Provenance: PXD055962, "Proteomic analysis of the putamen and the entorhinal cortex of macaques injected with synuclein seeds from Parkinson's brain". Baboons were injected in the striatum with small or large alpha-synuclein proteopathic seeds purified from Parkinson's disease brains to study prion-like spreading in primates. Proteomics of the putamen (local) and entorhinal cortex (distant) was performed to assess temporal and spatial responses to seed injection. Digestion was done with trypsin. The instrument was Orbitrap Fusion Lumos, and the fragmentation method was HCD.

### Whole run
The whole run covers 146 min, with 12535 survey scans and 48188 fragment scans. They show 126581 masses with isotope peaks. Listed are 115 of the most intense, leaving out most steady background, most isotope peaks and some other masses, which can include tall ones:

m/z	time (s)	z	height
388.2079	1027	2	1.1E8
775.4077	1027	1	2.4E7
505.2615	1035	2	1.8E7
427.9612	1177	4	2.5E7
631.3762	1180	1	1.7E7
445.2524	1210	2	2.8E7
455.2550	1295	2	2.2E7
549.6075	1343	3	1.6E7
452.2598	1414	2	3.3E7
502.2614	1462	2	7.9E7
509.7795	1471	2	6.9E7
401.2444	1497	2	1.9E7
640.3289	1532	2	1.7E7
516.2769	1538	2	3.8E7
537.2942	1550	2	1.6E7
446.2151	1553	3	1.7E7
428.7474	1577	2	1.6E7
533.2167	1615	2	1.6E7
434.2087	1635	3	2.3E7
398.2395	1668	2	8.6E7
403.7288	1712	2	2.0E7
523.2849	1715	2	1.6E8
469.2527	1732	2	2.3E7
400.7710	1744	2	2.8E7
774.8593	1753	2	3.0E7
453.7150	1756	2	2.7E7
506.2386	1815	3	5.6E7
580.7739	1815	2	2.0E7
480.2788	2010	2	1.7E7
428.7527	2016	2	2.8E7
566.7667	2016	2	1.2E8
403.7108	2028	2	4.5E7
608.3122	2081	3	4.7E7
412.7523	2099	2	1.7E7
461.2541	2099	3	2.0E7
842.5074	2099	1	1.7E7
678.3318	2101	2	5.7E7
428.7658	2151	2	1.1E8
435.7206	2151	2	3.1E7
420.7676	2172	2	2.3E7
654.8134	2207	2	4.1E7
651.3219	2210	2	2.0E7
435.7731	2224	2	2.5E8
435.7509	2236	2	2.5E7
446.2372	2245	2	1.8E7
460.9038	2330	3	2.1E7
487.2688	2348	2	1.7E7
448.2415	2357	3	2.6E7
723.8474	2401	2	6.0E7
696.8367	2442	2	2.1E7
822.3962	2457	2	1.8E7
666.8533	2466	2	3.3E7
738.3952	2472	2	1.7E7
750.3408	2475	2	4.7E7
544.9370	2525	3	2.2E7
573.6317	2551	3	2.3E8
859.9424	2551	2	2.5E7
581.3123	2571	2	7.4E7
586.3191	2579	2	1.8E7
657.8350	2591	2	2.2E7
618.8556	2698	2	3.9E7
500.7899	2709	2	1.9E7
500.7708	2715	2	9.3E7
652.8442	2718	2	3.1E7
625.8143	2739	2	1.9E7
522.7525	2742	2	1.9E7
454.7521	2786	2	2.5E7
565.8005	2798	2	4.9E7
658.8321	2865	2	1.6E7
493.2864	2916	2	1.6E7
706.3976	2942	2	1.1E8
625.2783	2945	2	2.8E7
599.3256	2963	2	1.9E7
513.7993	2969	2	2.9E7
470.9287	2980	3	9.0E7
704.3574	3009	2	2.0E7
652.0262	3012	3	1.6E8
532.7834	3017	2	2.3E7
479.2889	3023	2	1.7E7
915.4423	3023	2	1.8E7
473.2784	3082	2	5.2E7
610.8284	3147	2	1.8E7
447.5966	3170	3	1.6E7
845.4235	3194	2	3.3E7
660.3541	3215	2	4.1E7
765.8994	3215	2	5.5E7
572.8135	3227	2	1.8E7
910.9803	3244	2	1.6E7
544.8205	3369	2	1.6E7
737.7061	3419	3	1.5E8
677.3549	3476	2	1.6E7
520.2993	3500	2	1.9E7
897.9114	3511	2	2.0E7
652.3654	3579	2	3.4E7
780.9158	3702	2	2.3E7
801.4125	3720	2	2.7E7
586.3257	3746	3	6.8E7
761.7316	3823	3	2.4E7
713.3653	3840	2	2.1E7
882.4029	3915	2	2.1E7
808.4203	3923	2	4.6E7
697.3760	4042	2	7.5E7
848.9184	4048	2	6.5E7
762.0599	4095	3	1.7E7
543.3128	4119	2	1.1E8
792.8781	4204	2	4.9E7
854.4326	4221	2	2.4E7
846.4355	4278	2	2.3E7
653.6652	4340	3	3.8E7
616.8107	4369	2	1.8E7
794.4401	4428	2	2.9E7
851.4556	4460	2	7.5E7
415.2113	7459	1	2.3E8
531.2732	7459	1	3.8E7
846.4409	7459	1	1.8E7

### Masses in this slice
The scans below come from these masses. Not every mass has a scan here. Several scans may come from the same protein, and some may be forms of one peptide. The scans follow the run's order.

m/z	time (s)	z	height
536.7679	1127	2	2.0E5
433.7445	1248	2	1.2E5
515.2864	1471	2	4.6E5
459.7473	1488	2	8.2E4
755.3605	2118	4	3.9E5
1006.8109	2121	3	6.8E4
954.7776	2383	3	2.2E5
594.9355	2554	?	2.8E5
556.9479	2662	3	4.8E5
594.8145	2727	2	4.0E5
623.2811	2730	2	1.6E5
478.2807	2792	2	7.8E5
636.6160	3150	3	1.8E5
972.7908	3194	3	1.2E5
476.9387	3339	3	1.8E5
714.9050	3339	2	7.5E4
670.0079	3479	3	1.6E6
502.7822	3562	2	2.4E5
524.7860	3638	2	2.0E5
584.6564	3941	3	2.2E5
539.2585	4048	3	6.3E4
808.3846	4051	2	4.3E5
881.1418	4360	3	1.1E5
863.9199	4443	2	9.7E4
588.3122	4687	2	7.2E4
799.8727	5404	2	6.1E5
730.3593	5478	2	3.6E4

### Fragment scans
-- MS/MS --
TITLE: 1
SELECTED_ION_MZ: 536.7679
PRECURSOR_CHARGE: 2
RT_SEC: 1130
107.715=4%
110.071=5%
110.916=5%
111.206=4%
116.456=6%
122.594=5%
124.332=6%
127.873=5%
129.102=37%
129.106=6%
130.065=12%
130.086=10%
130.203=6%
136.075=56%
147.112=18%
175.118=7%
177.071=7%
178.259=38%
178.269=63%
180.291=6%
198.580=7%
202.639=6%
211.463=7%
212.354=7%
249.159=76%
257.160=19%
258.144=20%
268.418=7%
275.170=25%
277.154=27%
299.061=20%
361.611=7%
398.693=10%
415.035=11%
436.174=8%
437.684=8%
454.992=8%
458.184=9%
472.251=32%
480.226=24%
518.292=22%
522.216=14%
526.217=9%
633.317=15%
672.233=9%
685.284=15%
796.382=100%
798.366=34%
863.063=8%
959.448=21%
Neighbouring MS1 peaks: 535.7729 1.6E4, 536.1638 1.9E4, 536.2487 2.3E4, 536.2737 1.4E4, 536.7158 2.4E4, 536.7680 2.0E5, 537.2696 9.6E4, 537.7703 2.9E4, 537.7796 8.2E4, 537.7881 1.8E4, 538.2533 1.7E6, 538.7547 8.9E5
Assigned peaks: {"147.112": "y1", "275.170": "y2", "518.292": "y4", "633.317": "y5", "796.382": "y6", "398.693": "y6^2", "959.448": "y7", "480.226": "y7^2", "277.154": "b2", "798.366": "b6", "129.102": "y1-H2O", "130.086": "y1-NH3", "257.160": "y2-H2O", "258.144": "y2-NH3", "249.159": "a2", "522.216": "internal-YDKD", "136.075": "immonium Y"}
Sequences that fit:
  LYYDKDQK: 0.99

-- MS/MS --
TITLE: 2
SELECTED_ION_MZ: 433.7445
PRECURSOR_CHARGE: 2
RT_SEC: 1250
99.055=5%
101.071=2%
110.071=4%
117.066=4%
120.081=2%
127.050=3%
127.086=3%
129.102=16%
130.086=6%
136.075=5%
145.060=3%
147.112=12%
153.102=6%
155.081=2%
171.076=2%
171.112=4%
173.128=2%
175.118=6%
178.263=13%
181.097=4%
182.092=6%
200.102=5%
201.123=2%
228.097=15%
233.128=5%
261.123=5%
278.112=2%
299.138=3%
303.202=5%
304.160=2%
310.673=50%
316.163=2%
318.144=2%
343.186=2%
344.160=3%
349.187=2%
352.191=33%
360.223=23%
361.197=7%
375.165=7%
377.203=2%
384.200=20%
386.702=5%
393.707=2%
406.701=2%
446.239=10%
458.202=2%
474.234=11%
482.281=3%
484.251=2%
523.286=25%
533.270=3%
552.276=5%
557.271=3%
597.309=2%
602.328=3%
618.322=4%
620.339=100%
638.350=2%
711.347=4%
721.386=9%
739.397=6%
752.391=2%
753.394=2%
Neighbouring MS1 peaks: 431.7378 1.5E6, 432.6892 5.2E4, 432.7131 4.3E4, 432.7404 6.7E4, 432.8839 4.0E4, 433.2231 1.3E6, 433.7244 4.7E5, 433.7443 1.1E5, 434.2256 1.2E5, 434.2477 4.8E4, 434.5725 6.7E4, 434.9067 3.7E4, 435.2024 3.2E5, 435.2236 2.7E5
Assigned peaks: {"175.118": "y1", "482.281": "y4", "597.309": "y5", "753.394": "y7", "377.203": "y7^2", "171.112": "b2", "233.128": "y4-NH3^2", "153.102": "b2-H2O", "110.071": "immonium H"}
Sequences that fit:
  IGVDHVAR: 0.70

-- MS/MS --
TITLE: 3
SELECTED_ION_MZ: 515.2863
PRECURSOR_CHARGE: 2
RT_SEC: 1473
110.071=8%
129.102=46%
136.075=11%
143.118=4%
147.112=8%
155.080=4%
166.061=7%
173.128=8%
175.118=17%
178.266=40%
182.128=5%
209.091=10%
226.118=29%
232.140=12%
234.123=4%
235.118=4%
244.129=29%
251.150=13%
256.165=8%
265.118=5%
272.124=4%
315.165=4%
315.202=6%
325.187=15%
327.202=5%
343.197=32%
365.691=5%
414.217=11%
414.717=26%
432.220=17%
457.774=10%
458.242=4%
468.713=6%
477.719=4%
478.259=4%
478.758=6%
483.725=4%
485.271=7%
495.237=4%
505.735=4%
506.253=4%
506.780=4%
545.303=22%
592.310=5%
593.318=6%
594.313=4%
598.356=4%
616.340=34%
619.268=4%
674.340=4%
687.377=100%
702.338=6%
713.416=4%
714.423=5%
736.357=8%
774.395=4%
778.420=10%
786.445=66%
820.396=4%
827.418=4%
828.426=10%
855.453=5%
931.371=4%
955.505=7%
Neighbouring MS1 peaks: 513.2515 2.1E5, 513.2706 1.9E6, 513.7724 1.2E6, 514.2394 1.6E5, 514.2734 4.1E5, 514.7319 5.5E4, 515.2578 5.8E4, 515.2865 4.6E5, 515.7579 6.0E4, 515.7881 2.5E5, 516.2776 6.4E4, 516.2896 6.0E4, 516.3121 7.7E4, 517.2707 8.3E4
Assigned peaks: {"175.118": "y1", "232.140": "y2", "432.220": "y4", "545.303": "y5", "616.340": "y6", "687.377": "y7", "786.445": "y8", "457.774": "y9^2", "244.129": "b2", "343.197": "b3", "485.271": "b5", "598.356": "b6", "855.453": "b9", "226.118": "b2-H2O", "325.187": "b3-H2O", "315.202": "a3", "256.165": "internal-AAL", "327.202": "internal-AALA"}
Sequences that fit:
  DKVAALAEGR: 0.99

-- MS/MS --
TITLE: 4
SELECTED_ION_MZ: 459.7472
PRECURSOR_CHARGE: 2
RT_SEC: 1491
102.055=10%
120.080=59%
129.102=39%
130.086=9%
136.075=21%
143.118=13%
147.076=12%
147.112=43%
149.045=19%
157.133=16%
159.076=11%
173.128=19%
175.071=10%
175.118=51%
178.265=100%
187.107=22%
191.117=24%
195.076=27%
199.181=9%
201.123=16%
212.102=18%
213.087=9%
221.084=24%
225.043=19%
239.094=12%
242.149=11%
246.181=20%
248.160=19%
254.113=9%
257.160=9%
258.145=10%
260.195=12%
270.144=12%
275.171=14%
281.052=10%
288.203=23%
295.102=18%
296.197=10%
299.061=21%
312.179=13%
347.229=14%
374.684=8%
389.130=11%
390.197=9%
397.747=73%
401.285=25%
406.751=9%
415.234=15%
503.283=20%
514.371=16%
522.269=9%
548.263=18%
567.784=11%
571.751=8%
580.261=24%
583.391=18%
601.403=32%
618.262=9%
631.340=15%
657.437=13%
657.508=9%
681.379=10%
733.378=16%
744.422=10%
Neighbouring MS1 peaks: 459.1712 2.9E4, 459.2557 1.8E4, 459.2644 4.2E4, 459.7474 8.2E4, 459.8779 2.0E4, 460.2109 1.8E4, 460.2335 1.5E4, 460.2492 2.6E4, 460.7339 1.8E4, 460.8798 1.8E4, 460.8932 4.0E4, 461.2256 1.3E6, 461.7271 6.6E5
Assigned peaks: {"147.112": "y1", "275.171": "y2", "390.197": "y3", "503.283": "y4", "631.340": "y5", "744.422": "y6", "175.071": "b2", "129.102": "y1-H2O", "130.086": "y1-NH3", "257.160": "y2-H2O", "258.145": "y2-NH3", "270.144": "b3-H2O", "147.076": "a2"}
Sequences that fit:
  SSLQLDQK: 0.90

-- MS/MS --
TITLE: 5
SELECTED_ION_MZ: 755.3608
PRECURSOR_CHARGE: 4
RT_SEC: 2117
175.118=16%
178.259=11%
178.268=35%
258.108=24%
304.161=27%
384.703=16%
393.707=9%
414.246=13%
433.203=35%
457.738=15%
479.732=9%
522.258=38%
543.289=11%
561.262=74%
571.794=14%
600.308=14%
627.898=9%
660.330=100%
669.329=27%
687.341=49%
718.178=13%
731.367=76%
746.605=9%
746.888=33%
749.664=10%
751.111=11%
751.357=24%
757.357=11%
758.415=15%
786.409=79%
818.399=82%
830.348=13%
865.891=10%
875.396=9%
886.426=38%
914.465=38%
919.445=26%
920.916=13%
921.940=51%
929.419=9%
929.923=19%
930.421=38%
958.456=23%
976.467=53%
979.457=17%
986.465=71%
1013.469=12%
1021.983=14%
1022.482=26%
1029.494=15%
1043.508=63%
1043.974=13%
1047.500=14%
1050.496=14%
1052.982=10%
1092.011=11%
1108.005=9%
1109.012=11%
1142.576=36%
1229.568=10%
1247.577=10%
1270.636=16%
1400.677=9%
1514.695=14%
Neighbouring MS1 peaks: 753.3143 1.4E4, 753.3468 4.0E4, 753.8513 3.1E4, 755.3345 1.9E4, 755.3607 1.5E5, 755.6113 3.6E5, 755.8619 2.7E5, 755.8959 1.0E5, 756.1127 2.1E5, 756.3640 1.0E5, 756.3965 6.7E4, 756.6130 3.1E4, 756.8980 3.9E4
Assigned peaks: {"175.118": "y1", "304.161": "y2", "433.203": "y3", "561.262": "y4", "660.330": "y5", "731.367": "y6", "818.399": "y7", "919.445": "y8", "976.467": "y9", "1047.500": "y10", "1247.577": "y12", "1052.982": "y19^2", "414.246": "b4", "543.289": "b5", "600.308": "b6", "687.341": "b7", "786.409": "b8", "393.707": "b8^2", "914.465": "b9", "457.738": "b9^2", "1043.508": "b10", "522.258": "b10^2", "1142.576": "b11", "571.794": "b11^2", "1270.636": "b12", "1514.695": "b14", "886.426": "b16^2", "921.940": "b17^2", "986.465": "b18^2", "1021.983": "b19^2", "1050.496": "b20^2", "958.456": "y9-H2O", "479.732": "y9-H2O^2", "1029.494": "y10-H2O", "865.891": "y16-H2O^2", "929.923": "y17-H2O^2", "930.421": "y17-NH3^2", "979.457": "y18-H2O^2", "1043.974": "y19-H2O^2", "1108.005": "y20-H2O^2", "669.329": "b7-H2O", "384.703": "b8-H2O^2", "1013.469": "b19-NH3^2", "1092.011": "b21-H2O^2", "758.415": "a8", "258.108": "internal-QE", "1022.482": "b19^2 isotope"}
Sequences that fit:
  RGTVEGSVQEVQEDKEAEAGTSAVQEER: 0.99

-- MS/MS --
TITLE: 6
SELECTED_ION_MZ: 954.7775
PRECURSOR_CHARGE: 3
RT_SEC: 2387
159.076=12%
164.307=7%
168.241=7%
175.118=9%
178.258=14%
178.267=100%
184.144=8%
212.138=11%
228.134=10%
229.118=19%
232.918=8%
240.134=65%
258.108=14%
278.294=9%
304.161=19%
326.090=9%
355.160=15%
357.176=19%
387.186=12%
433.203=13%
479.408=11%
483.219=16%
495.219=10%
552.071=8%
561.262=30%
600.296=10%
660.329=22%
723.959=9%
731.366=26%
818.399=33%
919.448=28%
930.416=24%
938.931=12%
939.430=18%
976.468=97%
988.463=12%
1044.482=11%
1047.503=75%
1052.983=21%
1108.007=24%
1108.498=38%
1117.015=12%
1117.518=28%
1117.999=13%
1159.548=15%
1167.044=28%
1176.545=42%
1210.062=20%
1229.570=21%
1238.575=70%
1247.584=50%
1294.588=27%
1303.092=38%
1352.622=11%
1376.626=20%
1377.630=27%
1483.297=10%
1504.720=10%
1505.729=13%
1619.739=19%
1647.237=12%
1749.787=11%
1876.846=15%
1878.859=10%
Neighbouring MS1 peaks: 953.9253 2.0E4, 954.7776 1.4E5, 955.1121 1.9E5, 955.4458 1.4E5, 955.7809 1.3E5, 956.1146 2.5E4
Against scan 5, this peptide measures about 156.10 Da lighter. Recurring here: that scan's y5, y6, y7, y8, y9, y10, y12 and y19^2. Moved by the same mass: that scan's b5 to 387.186 (b4 here).
Assigned peaks: {"175.118": "y1", "304.161": "y2", "433.203": "y3", "561.262": "y4", "660.329": "y5", "731.366": "y6", "818.399": "y7", "919.448": "y8", "976.468": "y9", "1047.503": "y10", "1176.545": "y11", "1247.584": "y12", "1376.626": "y13", "1504.720": "y14", "1619.739": "y15", "1876.846": "y17", "938.931": "y17^2", "988.463": "y18^2", "1052.983": "y19^2", "1117.015": "y20^2", "1210.062": "y22^2", "1238.575": "y23^2", "1303.092": "y24^2", "1352.622": "y25^2", "159.076": "b2", "387.186": "b4", "1229.570": "y12-H2O", "930.416": "y17-NH3^2", "1108.007": "y20-H2O^2", "1108.498": "y20-NH3^2", "1294.588": "y24-NH3^2", "240.134": "b3-H2O", "228.134": "internal-VQ", "229.118": "internal-VE", "258.108": "internal-QE", "357.176": "internal-VQE", "939.430": "y17^2 isotope", "1117.518": "y20^2 isotope", "1377.630": "y13 isotope", "1505.729": "y14 isotope"}
Sequences that fit:
  GTVEGSVQEVQEDKEAEAGTSAVQEER: 0.99

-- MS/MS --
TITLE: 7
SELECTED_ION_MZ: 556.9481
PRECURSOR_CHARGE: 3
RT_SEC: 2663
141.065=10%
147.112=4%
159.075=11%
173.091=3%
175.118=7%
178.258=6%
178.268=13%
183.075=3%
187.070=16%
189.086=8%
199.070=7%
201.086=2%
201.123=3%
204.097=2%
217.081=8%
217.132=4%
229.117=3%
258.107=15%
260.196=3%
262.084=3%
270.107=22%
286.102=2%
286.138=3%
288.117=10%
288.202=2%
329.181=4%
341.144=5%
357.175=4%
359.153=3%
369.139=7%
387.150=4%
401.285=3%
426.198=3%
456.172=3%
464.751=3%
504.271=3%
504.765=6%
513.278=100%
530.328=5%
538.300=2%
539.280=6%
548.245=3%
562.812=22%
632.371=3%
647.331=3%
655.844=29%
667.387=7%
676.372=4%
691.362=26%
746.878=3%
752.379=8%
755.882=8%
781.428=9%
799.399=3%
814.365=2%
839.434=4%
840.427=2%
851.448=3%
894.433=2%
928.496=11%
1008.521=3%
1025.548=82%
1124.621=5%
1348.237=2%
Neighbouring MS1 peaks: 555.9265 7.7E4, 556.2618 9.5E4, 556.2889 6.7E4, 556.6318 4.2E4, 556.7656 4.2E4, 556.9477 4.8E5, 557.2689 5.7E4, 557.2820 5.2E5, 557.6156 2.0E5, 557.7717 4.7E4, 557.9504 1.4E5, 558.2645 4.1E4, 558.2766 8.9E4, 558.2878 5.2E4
Assigned peaks: {"175.118": "y1", "288.202": "y2", "401.285": "y3", "530.328": "y4", "667.387": "y5", "781.428": "y6", "928.496": "y7", "464.751": "y7^2", "1025.548": "y8", "513.278": "y8^2", "1124.621": "y9", "562.812": "y9^2", "655.844": "y11^2", "691.362": "y12^2", "755.882": "y13^2", "799.399": "y14^2", "159.075": "b2", "288.117": "b3", "359.153": "b4", "1008.521": "y8-NH3", "504.271": "y8-H2O^2", "504.765": "y8-NH3^2", "647.331": "y11-NH3^2", "746.878": "y13-H2O^2", "141.065": "b2-H2O", "270.107": "b3-H2O", "341.144": "b4-H2O", "173.091": "internal-EA-CO", "183.075": "internal-EA-H2O", "187.070": "internal-GE", "189.086": "internal-SE-CO", "199.070": "internal-SE-H2O", "201.086": "internal-EA", "201.123": "internal-EV-CO", "217.081": "internal-SE", "229.117": "internal-EV", "258.107": "internal-EAG", "286.138": "internal-GEV", "357.175": "internal-AGEV", "387.150": "internal-EAGE"}
Sequences that fit:
  ASEAGEVPFNHEILR: 0.99

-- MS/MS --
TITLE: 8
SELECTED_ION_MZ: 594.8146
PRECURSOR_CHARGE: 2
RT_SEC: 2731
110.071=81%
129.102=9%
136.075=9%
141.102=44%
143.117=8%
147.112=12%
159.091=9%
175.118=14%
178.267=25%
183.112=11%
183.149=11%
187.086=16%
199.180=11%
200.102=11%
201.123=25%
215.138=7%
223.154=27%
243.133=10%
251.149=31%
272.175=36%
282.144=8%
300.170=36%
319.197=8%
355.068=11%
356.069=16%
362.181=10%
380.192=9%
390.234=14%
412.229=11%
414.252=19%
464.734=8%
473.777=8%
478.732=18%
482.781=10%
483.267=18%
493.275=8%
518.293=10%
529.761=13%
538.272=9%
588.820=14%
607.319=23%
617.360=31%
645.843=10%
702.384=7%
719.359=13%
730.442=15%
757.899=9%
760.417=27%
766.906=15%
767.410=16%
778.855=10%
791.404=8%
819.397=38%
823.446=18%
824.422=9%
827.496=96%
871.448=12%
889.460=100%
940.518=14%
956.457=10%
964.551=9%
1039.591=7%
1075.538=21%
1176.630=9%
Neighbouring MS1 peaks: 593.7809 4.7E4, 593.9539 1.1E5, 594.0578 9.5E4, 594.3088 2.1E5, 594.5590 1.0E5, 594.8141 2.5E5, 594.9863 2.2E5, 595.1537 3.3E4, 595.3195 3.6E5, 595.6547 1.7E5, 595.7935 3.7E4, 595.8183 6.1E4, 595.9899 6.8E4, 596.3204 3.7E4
Assigned peaks: {"147.112": "y1", "319.197": "y3", "390.234": "y4", "760.417": "y7", "889.460": "y8", "1075.538": "y9", "538.272": "y9^2", "300.170": "b2", "129.102": "y1-H2O", "871.448": "y8-H2O", "529.761": "y9-NH3^2", "272.175": "a2", "159.091": "immonium W"}
Sequences that fit:
  LWEEQLAATK: 0.99
Another precursor seems to contribute: HLEINPDHPIVETLR, 3+, precursor 594.99. Ions: y1 175.118, b2 251.149, b3 380.192, b4 493.275, y4 518.293, b5 607.319, y5 617.360, y6 730.442, b7 819.397, y7 827.496, b8 956.457, y8 964.551, y10 1176.630

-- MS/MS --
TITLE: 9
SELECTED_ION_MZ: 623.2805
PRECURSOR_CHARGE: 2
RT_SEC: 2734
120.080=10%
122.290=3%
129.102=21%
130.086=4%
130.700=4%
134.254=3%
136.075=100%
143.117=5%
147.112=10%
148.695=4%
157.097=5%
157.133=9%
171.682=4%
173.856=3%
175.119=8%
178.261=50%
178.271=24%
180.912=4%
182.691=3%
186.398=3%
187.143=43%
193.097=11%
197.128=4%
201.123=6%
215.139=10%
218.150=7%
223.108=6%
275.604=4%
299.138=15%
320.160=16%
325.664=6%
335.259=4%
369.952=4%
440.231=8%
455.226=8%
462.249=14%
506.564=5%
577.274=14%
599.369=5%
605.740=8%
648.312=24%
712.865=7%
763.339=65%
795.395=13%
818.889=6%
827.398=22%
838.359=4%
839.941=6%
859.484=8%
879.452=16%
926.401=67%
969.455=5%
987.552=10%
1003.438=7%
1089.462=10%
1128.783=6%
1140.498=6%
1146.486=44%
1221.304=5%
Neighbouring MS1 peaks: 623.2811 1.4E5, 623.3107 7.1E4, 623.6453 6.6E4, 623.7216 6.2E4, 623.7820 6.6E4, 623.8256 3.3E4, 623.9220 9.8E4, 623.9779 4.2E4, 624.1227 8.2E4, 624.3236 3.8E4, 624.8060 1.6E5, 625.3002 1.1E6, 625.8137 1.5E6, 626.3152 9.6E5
Assigned peaks: {"175.119": "y1", "462.249": "y4", "577.274": "y5", "648.312": "y6", "763.339": "y7", "926.401": "y8", "1089.462": "y9", "1146.486": "y10", "157.097": "b2", "320.160": "b3", "129.102": "a2", "136.075": "immonium Y"}
Sequences that fit:
  VGYYDADVMGR: 0.99

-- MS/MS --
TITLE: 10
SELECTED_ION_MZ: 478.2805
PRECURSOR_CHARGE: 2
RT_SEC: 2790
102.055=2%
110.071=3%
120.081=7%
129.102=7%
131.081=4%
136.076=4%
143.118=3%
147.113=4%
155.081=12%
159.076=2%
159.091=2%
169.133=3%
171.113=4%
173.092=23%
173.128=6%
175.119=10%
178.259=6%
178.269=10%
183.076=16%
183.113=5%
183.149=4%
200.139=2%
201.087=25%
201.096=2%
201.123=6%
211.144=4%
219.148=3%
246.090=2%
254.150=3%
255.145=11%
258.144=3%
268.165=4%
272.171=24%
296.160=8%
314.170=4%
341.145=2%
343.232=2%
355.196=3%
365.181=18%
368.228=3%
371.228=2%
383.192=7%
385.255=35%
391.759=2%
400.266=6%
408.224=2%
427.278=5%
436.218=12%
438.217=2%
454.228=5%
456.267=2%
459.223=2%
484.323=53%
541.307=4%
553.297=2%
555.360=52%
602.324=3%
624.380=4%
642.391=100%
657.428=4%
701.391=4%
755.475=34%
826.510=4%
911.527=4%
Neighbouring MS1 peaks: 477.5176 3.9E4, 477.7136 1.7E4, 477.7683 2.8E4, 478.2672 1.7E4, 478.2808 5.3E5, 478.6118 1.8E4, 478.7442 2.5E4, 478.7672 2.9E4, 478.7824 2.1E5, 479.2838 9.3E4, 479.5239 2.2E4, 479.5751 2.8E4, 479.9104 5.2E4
Assigned peaks: {"175.119": "y1", "272.171": "y2", "385.255": "y3", "484.323": "y4", "555.360": "y5", "642.391": "y6", "755.475": "y7", "826.510": "y8", "201.087": "b2", "314.170": "b3", "255.145": "y2-NH3", "368.228": "y3-NH3", "624.380": "y6-H2O", "183.076": "b2-H2O", "296.160": "b3-H2O", "383.192": "b4-H2O", "454.228": "b5-H2O", "553.297": "b6-H2O", "102.055": "a1", "173.092": "a2", "131.081": "internal-SA-CO", "143.118": "internal-AV-CO", "159.076": "internal-SA", "171.113": "internal-AV", "173.128": "internal-LS-CO", "183.113": "internal-LS-H2O", "183.149": "internal-LP-CO", "201.123": "internal-LS", "211.144": "internal-LP", "258.144": "internal-SAV", "371.228": "internal-LSAV"}
Sequences that fit:
  EALSAVLPR: 0.99

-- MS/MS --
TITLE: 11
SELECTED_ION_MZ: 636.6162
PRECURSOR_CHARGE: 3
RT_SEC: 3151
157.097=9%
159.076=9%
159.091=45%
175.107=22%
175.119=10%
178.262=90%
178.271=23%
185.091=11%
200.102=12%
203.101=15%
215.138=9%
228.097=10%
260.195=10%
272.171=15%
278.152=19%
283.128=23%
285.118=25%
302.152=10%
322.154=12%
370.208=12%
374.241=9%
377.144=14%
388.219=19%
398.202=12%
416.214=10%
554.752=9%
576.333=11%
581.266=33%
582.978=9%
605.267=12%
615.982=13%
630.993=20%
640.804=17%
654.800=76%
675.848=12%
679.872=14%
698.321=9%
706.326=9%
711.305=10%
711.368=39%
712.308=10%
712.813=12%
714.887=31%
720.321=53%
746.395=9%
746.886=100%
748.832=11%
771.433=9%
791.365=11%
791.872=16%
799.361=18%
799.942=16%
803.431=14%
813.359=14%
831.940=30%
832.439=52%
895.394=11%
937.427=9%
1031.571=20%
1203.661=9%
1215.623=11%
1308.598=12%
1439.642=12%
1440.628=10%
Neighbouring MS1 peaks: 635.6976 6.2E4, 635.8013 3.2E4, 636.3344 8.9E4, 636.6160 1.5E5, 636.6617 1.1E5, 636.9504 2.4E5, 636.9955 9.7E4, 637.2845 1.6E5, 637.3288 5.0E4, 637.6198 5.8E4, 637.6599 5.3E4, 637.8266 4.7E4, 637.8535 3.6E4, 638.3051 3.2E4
Assigned peaks: {"283.128": "y2", "203.101": "b2", "581.266": "b11^2", "1308.598": "b12", "654.800": "b12^2", "1439.642": "b13", "720.321": "b13^2", "813.359": "b14^2", "185.091": "b2-H2O", "175.107": "a2", "159.091": "immonium W"}
Sequences that fit:
  TTEEAIHANHGFMWYT: 0.90

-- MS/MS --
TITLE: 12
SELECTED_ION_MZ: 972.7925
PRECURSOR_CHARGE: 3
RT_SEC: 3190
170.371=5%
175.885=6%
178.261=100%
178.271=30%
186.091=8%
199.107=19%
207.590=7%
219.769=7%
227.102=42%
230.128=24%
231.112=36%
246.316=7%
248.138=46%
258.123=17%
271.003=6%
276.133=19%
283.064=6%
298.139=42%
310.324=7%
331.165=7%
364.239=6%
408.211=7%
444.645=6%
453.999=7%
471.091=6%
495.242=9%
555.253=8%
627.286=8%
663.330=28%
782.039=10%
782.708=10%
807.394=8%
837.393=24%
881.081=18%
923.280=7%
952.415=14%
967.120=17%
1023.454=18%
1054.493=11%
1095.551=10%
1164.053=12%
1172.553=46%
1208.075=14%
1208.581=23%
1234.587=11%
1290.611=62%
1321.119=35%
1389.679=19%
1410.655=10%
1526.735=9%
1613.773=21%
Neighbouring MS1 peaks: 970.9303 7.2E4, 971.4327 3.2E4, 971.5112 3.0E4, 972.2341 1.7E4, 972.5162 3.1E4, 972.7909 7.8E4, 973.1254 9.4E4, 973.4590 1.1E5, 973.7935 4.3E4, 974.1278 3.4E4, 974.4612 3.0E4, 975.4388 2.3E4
Assigned peaks: {"408.211": "y4", "495.242": "y5", "663.330": "y7", "837.393": "y9", "952.415": "y10", "1023.454": "y11", "1290.611": "y14", "1389.679": "y15", "1526.735": "y16", "1613.773": "y17", "807.394": "y17^2", "1172.553": "y24^2", "1208.075": "y25^2", "1321.119": "y27^2", "881.081": "y27^3", "276.133": "b2", "1164.053": "y24-NH3^2", "258.123": "b2-H2O", "555.253": "b5-H2O", "248.138": "a2", "967.120": "precursor-NH3^3", "199.107": "internal-PE-CO", "227.102": "internal-PE", "298.139": "internal-PEA", "1208.581": "y25^2 isotope"}
Sequences that fit:
  QFPEAPSC(cam)SVSISHVGPIADSSPASSSSK: 0.90

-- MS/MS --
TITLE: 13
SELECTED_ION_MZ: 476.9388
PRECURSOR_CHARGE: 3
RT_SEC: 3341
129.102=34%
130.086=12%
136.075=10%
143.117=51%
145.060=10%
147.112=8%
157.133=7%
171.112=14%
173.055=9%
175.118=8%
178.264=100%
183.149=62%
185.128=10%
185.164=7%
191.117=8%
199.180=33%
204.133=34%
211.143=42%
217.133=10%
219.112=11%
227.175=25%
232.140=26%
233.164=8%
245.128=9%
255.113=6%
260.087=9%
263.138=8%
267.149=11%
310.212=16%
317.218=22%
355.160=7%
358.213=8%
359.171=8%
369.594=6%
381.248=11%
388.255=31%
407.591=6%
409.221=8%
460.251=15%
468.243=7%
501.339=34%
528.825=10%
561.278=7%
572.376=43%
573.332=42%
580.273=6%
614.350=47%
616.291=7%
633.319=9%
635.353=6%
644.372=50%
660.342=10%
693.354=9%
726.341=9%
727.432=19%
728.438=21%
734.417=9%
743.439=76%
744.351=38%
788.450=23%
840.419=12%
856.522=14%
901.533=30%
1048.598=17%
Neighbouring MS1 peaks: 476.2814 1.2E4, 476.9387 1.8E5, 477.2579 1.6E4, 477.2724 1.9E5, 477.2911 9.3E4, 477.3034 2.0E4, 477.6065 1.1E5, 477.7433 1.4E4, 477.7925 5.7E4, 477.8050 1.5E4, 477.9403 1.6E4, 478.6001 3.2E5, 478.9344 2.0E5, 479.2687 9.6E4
Assigned peaks: {"147.112": "y1", "204.133": "y2", "317.218": "y3", "388.255": "y4", "501.339": "y5", "572.376": "y6", "528.825": "y10^2", "173.055": "b2", "260.087": "b3", "616.291": "b6", "744.351": "b7", "129.102": "y1-H2O", "130.086": "y1-NH3", "355.160": "b4-H2O", "726.341": "b7-H2O", "145.060": "a2"}
Sequences that fit:
  DGSLKDQLALAIGK: 0.99

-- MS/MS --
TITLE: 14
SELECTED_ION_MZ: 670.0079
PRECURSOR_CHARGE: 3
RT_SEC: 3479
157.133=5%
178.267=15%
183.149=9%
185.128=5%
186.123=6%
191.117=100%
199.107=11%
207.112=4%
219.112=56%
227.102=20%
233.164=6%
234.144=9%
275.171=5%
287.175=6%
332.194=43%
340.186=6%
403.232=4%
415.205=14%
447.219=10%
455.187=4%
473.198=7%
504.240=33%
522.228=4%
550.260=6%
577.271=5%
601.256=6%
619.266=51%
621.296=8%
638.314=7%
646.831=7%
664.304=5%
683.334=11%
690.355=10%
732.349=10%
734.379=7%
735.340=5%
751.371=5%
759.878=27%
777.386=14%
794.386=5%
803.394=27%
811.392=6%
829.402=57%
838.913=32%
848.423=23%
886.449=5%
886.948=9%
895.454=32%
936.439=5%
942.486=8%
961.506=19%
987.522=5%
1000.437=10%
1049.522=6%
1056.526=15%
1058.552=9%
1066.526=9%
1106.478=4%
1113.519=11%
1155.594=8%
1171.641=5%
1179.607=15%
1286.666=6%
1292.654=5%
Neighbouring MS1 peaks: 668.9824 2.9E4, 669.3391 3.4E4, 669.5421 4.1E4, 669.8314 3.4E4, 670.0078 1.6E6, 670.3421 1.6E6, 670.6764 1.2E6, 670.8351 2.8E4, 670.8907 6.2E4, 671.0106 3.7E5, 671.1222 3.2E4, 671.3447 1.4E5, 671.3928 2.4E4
Assigned peaks: {"403.232": "y3", "829.402": "y7", "415.205": "y7^2", "942.486": "y8", "1066.526": "b8", "1179.607": "b9", "803.394": "b13^2", "683.334": "y6-NH3", "811.392": "y7-H2O", "794.386": "b13-H2O^2"}
Sequences that fit:
  YDRFLNKEIEEAPDIR: 0.60

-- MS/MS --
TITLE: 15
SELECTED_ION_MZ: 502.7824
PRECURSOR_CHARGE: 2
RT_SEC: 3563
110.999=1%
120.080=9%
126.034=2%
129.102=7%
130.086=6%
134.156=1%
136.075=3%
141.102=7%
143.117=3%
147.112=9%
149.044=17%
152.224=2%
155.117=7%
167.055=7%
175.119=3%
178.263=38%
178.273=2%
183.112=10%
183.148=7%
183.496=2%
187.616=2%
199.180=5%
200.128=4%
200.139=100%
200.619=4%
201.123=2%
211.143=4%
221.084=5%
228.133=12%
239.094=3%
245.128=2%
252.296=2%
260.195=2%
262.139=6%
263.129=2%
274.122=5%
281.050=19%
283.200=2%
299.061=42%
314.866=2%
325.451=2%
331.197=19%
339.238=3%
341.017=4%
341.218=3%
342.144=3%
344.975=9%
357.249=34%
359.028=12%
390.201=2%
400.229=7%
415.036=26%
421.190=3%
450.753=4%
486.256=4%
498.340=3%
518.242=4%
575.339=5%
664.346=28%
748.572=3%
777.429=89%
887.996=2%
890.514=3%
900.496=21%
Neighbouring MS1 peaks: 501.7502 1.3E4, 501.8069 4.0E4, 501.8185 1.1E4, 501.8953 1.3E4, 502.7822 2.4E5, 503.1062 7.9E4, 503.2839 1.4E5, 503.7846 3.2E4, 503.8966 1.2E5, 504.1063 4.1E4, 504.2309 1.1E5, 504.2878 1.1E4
Assigned peaks: {"147.112": "y1", "260.195": "y2", "357.249": "y3", "664.346": "y5", "777.429": "y6", "890.514": "y7", "228.133": "b2", "341.218": "b3", "129.102": "y1-H2O", "130.086": "y1-NH3", "339.238": "y3-H2O", "200.139": "a2", "183.148": "internal-PI-CO", "211.143": "internal-PI", "245.128": "internal-FP", "274.122": "internal-LC(cam)", "421.190": "internal-LC(cam)F", "518.242": "internal-LC(cam)FP", "120.080": "immonium F"}
Sequences that fit:
  NILC(cam)FPIK: 0.99

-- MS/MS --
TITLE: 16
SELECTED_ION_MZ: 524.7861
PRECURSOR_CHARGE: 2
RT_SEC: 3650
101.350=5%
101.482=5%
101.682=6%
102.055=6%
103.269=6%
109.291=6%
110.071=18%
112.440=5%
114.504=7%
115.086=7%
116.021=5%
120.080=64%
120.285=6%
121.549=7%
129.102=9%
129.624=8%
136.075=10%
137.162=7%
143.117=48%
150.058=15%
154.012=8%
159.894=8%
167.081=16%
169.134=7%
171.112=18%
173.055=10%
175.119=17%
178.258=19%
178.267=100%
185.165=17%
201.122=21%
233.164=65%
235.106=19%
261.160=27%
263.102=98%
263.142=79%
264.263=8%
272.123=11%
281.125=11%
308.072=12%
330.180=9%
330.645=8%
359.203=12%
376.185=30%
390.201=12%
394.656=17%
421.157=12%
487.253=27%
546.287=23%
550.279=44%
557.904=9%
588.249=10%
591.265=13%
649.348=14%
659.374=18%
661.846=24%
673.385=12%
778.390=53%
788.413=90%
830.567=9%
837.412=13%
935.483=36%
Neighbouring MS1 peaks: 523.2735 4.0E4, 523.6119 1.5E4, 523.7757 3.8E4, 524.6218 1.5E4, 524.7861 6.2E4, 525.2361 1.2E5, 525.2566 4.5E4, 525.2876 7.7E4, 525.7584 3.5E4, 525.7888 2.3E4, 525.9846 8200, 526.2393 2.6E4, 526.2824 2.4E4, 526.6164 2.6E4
Assigned peaks: {"175.119": "y1", "546.287": "y4", "659.374": "y5", "788.413": "y6", "935.483": "y7", "261.160": "b2", "390.201": "b3", "233.164": "a2", "102.055": "immonium E", "120.080": "immonium F"}
Sequences that fit:
  LFEILEER: 0.98

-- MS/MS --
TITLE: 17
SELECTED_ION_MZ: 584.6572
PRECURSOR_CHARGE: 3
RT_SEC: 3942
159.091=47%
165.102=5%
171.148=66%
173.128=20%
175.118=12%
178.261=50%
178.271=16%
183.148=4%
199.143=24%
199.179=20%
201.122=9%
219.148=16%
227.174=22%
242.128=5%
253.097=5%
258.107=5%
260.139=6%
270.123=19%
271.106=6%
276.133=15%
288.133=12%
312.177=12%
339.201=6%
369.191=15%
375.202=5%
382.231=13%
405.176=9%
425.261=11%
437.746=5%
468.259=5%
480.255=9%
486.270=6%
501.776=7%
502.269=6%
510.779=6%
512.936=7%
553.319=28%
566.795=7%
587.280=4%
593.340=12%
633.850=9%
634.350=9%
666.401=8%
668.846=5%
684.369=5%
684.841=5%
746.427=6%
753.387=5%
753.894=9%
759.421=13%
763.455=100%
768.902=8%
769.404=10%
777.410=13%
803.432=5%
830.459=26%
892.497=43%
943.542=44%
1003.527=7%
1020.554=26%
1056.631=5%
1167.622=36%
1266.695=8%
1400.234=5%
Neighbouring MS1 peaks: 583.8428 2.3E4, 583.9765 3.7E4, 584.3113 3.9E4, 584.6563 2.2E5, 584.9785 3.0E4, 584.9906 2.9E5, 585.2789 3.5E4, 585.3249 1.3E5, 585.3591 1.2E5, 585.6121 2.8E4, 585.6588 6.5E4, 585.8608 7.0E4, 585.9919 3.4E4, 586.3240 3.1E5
Assigned peaks: {"175.118": "y1", "312.177": "y2", "425.261": "y3", "553.319": "y4", "666.401": "y5", "763.455": "y6", "382.231": "y6^2", "892.497": "y7", "1020.554": "y8", "510.779": "y8^2", "1167.622": "y9", "1266.695": "y10", "633.850": "y10^2", "684.369": "y11^2", "777.410": "y12^2", "199.143": "b2", "486.270": "b4", "746.427": "y6-NH3", "437.746": "y7-H2O^2", "1003.527": "y8-NH3", "501.776": "y8-H2O^2", "502.269": "y8-NH3^2", "768.902": "y12-NH3^2", "468.259": "b4-H2O", "171.148": "a2", "173.128": "internal-TV-CO", "201.122": "internal-TV", "258.107": "internal-QE", "260.139": "internal-WT-CO", "270.123": "internal-WT-H2O", "276.133": "internal-FQ", "288.133": "internal-WT", "339.201": "internal-PIQ", "375.202": "internal-VFQ", "405.176": "internal-FQE", "159.091": "immonium W", "634.350": "y10^2 isotope", "769.404": "y12-NH3^2 isotope"}
Sequences that fit:
  VVWTVFQEPIQLHR: 0.99
Another precursor seems to contribute: ILLAELEQLK, 2+, precursor 585.36. Ions: b2 227.174, y6 759.421, y7 830.459, y8 943.542, y9 1056.631

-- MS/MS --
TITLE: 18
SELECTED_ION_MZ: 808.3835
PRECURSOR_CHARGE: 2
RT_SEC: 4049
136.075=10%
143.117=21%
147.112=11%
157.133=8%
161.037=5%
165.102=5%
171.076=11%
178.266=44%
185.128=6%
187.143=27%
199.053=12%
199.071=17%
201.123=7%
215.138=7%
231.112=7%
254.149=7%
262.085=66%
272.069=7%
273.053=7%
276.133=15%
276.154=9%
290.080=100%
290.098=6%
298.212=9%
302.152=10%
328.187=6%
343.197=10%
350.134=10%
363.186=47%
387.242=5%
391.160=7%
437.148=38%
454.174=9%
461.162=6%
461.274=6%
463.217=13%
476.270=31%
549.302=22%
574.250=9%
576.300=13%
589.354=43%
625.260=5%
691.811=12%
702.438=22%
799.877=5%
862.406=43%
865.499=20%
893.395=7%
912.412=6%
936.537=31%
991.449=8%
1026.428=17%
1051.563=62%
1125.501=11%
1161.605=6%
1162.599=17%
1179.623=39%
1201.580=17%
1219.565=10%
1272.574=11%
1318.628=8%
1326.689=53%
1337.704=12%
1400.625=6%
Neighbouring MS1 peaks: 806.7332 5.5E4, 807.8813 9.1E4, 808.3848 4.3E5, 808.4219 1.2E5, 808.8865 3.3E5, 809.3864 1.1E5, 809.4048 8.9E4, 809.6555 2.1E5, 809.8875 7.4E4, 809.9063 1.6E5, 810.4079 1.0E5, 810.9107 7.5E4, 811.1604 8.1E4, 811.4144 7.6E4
Assigned peaks: {"147.112": "y1", "276.154": "y2", "363.186": "y3", "476.270": "y4", "589.354": "y5", "702.438": "y6", "865.499": "y7", "936.537": "y8", "1051.563": "y9", "1179.623": "y10", "1326.689": "y11", "290.080": "b2", "437.148": "b3", "1161.605": "y10-H2O", "1162.599": "y10-NH3", "272.069": "b2-H2O", "262.085": "a2", "799.877": "precursor-NH3^2", "201.123": "internal-LS", "276.133": "internal-FQ", "350.134": "internal-DAY", "391.160": "internal-FQD", "461.274": "internal-AYIL", "463.217": "internal-DAYI", "136.075": "immonium Y"}
Sequences that fit:
  C(cam)EFQDAYILLSEK: 0.99
Another precursor seems to contribute: AILVDLEPGTMDSVR, 2+, precursor 808.42. Ions: b2 185.128, b3 298.212, y8 862.406, y9 991.449, y11 1219.565, y12 1318.628

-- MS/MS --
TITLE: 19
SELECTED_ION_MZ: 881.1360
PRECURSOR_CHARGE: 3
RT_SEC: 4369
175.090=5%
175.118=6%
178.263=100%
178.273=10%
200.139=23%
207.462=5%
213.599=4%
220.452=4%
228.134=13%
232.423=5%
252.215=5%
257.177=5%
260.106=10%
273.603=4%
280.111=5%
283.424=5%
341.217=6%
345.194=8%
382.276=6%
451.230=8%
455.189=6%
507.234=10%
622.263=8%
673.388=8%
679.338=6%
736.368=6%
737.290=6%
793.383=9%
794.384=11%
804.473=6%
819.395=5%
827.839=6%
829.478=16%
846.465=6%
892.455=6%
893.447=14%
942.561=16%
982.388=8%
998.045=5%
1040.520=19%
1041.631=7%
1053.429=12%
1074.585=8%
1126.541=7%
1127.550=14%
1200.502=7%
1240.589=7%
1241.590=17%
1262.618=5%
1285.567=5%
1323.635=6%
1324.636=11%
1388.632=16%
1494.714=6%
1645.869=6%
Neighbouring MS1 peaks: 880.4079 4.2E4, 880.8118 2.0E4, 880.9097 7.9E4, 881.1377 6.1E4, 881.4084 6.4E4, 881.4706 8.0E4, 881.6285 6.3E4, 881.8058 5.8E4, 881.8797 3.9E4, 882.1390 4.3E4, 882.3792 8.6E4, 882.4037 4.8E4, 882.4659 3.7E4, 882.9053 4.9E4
Assigned peaks: {"673.388": "y6", "829.478": "y8", "942.561": "y9", "1041.631": "y10", "228.134": "b2", "341.217": "b3", "736.368": "b12^2", "200.139": "a2"}
Sequences that fit:
  NILC(cam)FPIKNENQEVIGVAELVNK: 0.90

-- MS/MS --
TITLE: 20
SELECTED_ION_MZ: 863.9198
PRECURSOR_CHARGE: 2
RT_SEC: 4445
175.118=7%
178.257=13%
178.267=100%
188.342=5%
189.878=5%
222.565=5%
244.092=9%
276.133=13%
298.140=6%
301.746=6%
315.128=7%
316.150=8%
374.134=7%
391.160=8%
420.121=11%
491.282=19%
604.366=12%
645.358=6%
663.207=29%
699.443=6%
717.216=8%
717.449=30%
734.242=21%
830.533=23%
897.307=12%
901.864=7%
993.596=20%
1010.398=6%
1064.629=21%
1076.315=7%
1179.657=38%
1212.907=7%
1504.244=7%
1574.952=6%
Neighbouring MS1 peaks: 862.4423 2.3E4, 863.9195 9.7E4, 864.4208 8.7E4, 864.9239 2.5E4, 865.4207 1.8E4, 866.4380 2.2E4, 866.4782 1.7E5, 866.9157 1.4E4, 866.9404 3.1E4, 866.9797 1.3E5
Assigned peaks: {"491.282": "y4", "604.366": "y5", "717.449": "y6", "830.533": "y7", "993.596": "y8", "1064.629": "y9", "1179.657": "y10", "420.121": "b3", "663.207": "b5", "734.242": "b6", "897.307": "b7", "1010.398": "b8", "699.443": "y6-H2O", "645.358": "y11-H2O^2", "717.216": "b6-NH3", "244.092": "internal-QD", "276.133": "internal-FQ", "315.128": "internal-QDA", "391.160": "internal-FQD"}
Sequences that fit:
  C(pyrocam)EFQDAYILLSEKK: 0.70

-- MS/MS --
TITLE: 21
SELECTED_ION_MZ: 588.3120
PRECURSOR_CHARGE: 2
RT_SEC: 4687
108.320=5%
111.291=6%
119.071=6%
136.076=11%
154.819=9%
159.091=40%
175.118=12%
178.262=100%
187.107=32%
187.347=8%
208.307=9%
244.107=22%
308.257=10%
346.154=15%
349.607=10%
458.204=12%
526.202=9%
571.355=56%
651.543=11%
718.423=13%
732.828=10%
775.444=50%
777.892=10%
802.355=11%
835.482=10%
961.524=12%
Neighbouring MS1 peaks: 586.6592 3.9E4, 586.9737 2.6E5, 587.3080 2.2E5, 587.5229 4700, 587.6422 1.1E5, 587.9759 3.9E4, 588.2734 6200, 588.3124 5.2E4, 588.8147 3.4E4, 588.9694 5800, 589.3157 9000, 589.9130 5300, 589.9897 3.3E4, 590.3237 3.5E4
Assigned peaks: {"175.118": "y1", "571.355": "y5", "718.423": "y6", "775.444": "y7", "961.524": "y8", "458.204": "b4", "187.107": "a2", "244.107": "internal-WG", "159.091": "immonium W"}
Sequences that fit:
  DVWGFPSVLR: 0.99

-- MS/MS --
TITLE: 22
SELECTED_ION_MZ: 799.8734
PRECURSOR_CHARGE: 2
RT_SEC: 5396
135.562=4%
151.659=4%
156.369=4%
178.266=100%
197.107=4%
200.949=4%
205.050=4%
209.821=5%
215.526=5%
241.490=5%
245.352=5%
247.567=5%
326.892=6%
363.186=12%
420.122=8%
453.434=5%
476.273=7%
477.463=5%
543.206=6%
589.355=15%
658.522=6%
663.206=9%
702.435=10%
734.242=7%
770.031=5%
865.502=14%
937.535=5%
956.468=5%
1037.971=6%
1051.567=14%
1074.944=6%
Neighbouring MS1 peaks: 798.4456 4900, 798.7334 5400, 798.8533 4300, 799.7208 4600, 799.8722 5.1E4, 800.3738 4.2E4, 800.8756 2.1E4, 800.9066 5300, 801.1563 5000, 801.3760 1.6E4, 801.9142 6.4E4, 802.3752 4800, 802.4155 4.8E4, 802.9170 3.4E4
Compared with scan 18, the neutral mass is about 17.02 Da lighter. Recurring here: that scan's y3, y4, y5, y6, y7 and y9. Shifted by that mass: scan 18's b3 to 420.122.
Assigned peaks: {"363.186": "y3", "476.273": "y4", "589.355": "y5", "702.435": "y6", "865.502": "y7", "1051.567": "y9", "420.122": "b3", "663.206": "b5", "734.242": "b6"}
Sequences that fit:
  C(pyrocam)EFQDAYILLSEK: 0.70

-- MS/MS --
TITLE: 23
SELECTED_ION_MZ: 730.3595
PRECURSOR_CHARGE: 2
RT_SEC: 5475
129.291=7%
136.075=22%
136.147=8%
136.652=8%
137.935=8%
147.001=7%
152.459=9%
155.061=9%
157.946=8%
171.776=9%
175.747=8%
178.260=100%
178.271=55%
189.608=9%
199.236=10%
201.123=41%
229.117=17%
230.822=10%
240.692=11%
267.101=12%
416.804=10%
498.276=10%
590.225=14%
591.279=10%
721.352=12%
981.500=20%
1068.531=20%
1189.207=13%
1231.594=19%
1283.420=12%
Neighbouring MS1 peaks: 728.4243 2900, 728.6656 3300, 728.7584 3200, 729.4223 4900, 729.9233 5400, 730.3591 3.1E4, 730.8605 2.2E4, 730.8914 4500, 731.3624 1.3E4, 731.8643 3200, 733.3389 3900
Assigned peaks: {"721.352": "y6", "981.500": "y8", "1068.531": "y9", "1231.594": "y10", "229.117": "b2", "201.123": "a2", "136.075": "immonium Y"}
Sequences that fit:
  DIYSFLQDMSLK: 0.90

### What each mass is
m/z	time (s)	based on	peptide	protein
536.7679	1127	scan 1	LYYDKDQK	CA4
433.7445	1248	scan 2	IGVDHVAR (uncertain)	COPS6, if the peptide is right
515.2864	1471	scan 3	DKVAALAEGR	ARFGAP1
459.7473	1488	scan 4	SSLQLDQK	ASAP1
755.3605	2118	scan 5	RGTVEGSVQEVQEDKEAEAGTSAVQEER	PHF24
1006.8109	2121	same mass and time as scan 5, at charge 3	RGTVEGSVQEVQEDKEAEAGTSAVQEER	PHF24
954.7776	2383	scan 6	GTVEGSVQEVQEDKEAEAGTSAVQEER	PHF24
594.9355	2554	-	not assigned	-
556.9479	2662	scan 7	ASEAGEVPFNHEILR	COPS6
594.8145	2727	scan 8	LWEEQLAATK	Glucosidase 2 subunit beta (A0A0A0MVU7)
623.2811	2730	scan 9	VGYYDADVMGR	Alpha-2-macroglobulin (A0A8I5NIG6)
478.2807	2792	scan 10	EALSAVLPR	PDE2A
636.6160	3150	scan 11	TTEEAIHANHGFMWYT	NDUFA13
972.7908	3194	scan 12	QFPEAPSC(cam)SVSISHVGPIADSSPASSSSK	PHF24
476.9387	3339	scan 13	DGSLKDQLALAIGK	TSFM
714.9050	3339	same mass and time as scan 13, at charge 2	DGSLKDQLALAIGK	TSFM
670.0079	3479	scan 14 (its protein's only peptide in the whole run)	YDRFLNKEIEEAPDIR (uncertain)	CTDP1, if the peptide is right (rests on one peptide)
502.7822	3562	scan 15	NILC(cam)FPIK	PDE2A
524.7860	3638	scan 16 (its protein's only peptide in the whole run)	LFEILEER	TRIM36 (rests on one peptide)
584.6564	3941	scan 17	VVWTVFQEPIQLHR	CA4
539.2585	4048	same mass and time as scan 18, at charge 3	C(cam)EFQDAYILLSEK	60 kDa heat shock protein, mitochondrial (A0A2I3MCE5)
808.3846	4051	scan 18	C(cam)EFQDAYILLSEK	60 kDa heat shock protein, mitochondrial (A0A2I3MCE5)
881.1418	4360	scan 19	NILC(cam)FPIKNENQEVIGVAELVNK	PDE2A
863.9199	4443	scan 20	C(pyrocam)EFQDAYILLSEKK (uncertain)	60 kDa heat shock protein, mitochondrial (A0A2I3MCE5), if the peptide is right
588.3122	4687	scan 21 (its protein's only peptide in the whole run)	DVWGFPSVLR	IGHM (rests on one peptide)
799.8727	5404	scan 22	C(pyrocam)EFQDAYILLSEK (uncertain)	60 kDa heat shock protein, mitochondrial (A0A2I3MCE5), if the peptide is right
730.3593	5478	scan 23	DIYSFLQDMSLK	Alpha-2-macroglobulin (A0A8I5NIG6)

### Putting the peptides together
- Scans 1 and 17: 2 peptides of Carbonic anhydrase (CA4, A0A096P503, Papio anubis). These scans cover residues 338-351 and 361-368 of its 417 residues.
- Scans 5, 6 and 12: 3 peptides of PHD finger protein 24 (PHF24, A0A096P197, Papio anubis). These scans cover residues 99-126 and 381-409 of its 454 residues.
- Scans 9 and 23: 2 peptides of Alpha-2-macroglobulin (A0A8I5NIG6, Papio anubis). These scans cover residues 665-676 and 705-715 of its 1512 residues.
- Scans 10, 15 and 19: 3 peptides of Phosphodiesterase (PDE2A, A0A2I3MVC2, Papio anubis). These scans cover residues 70-78 and 502-524 of its 942 residues.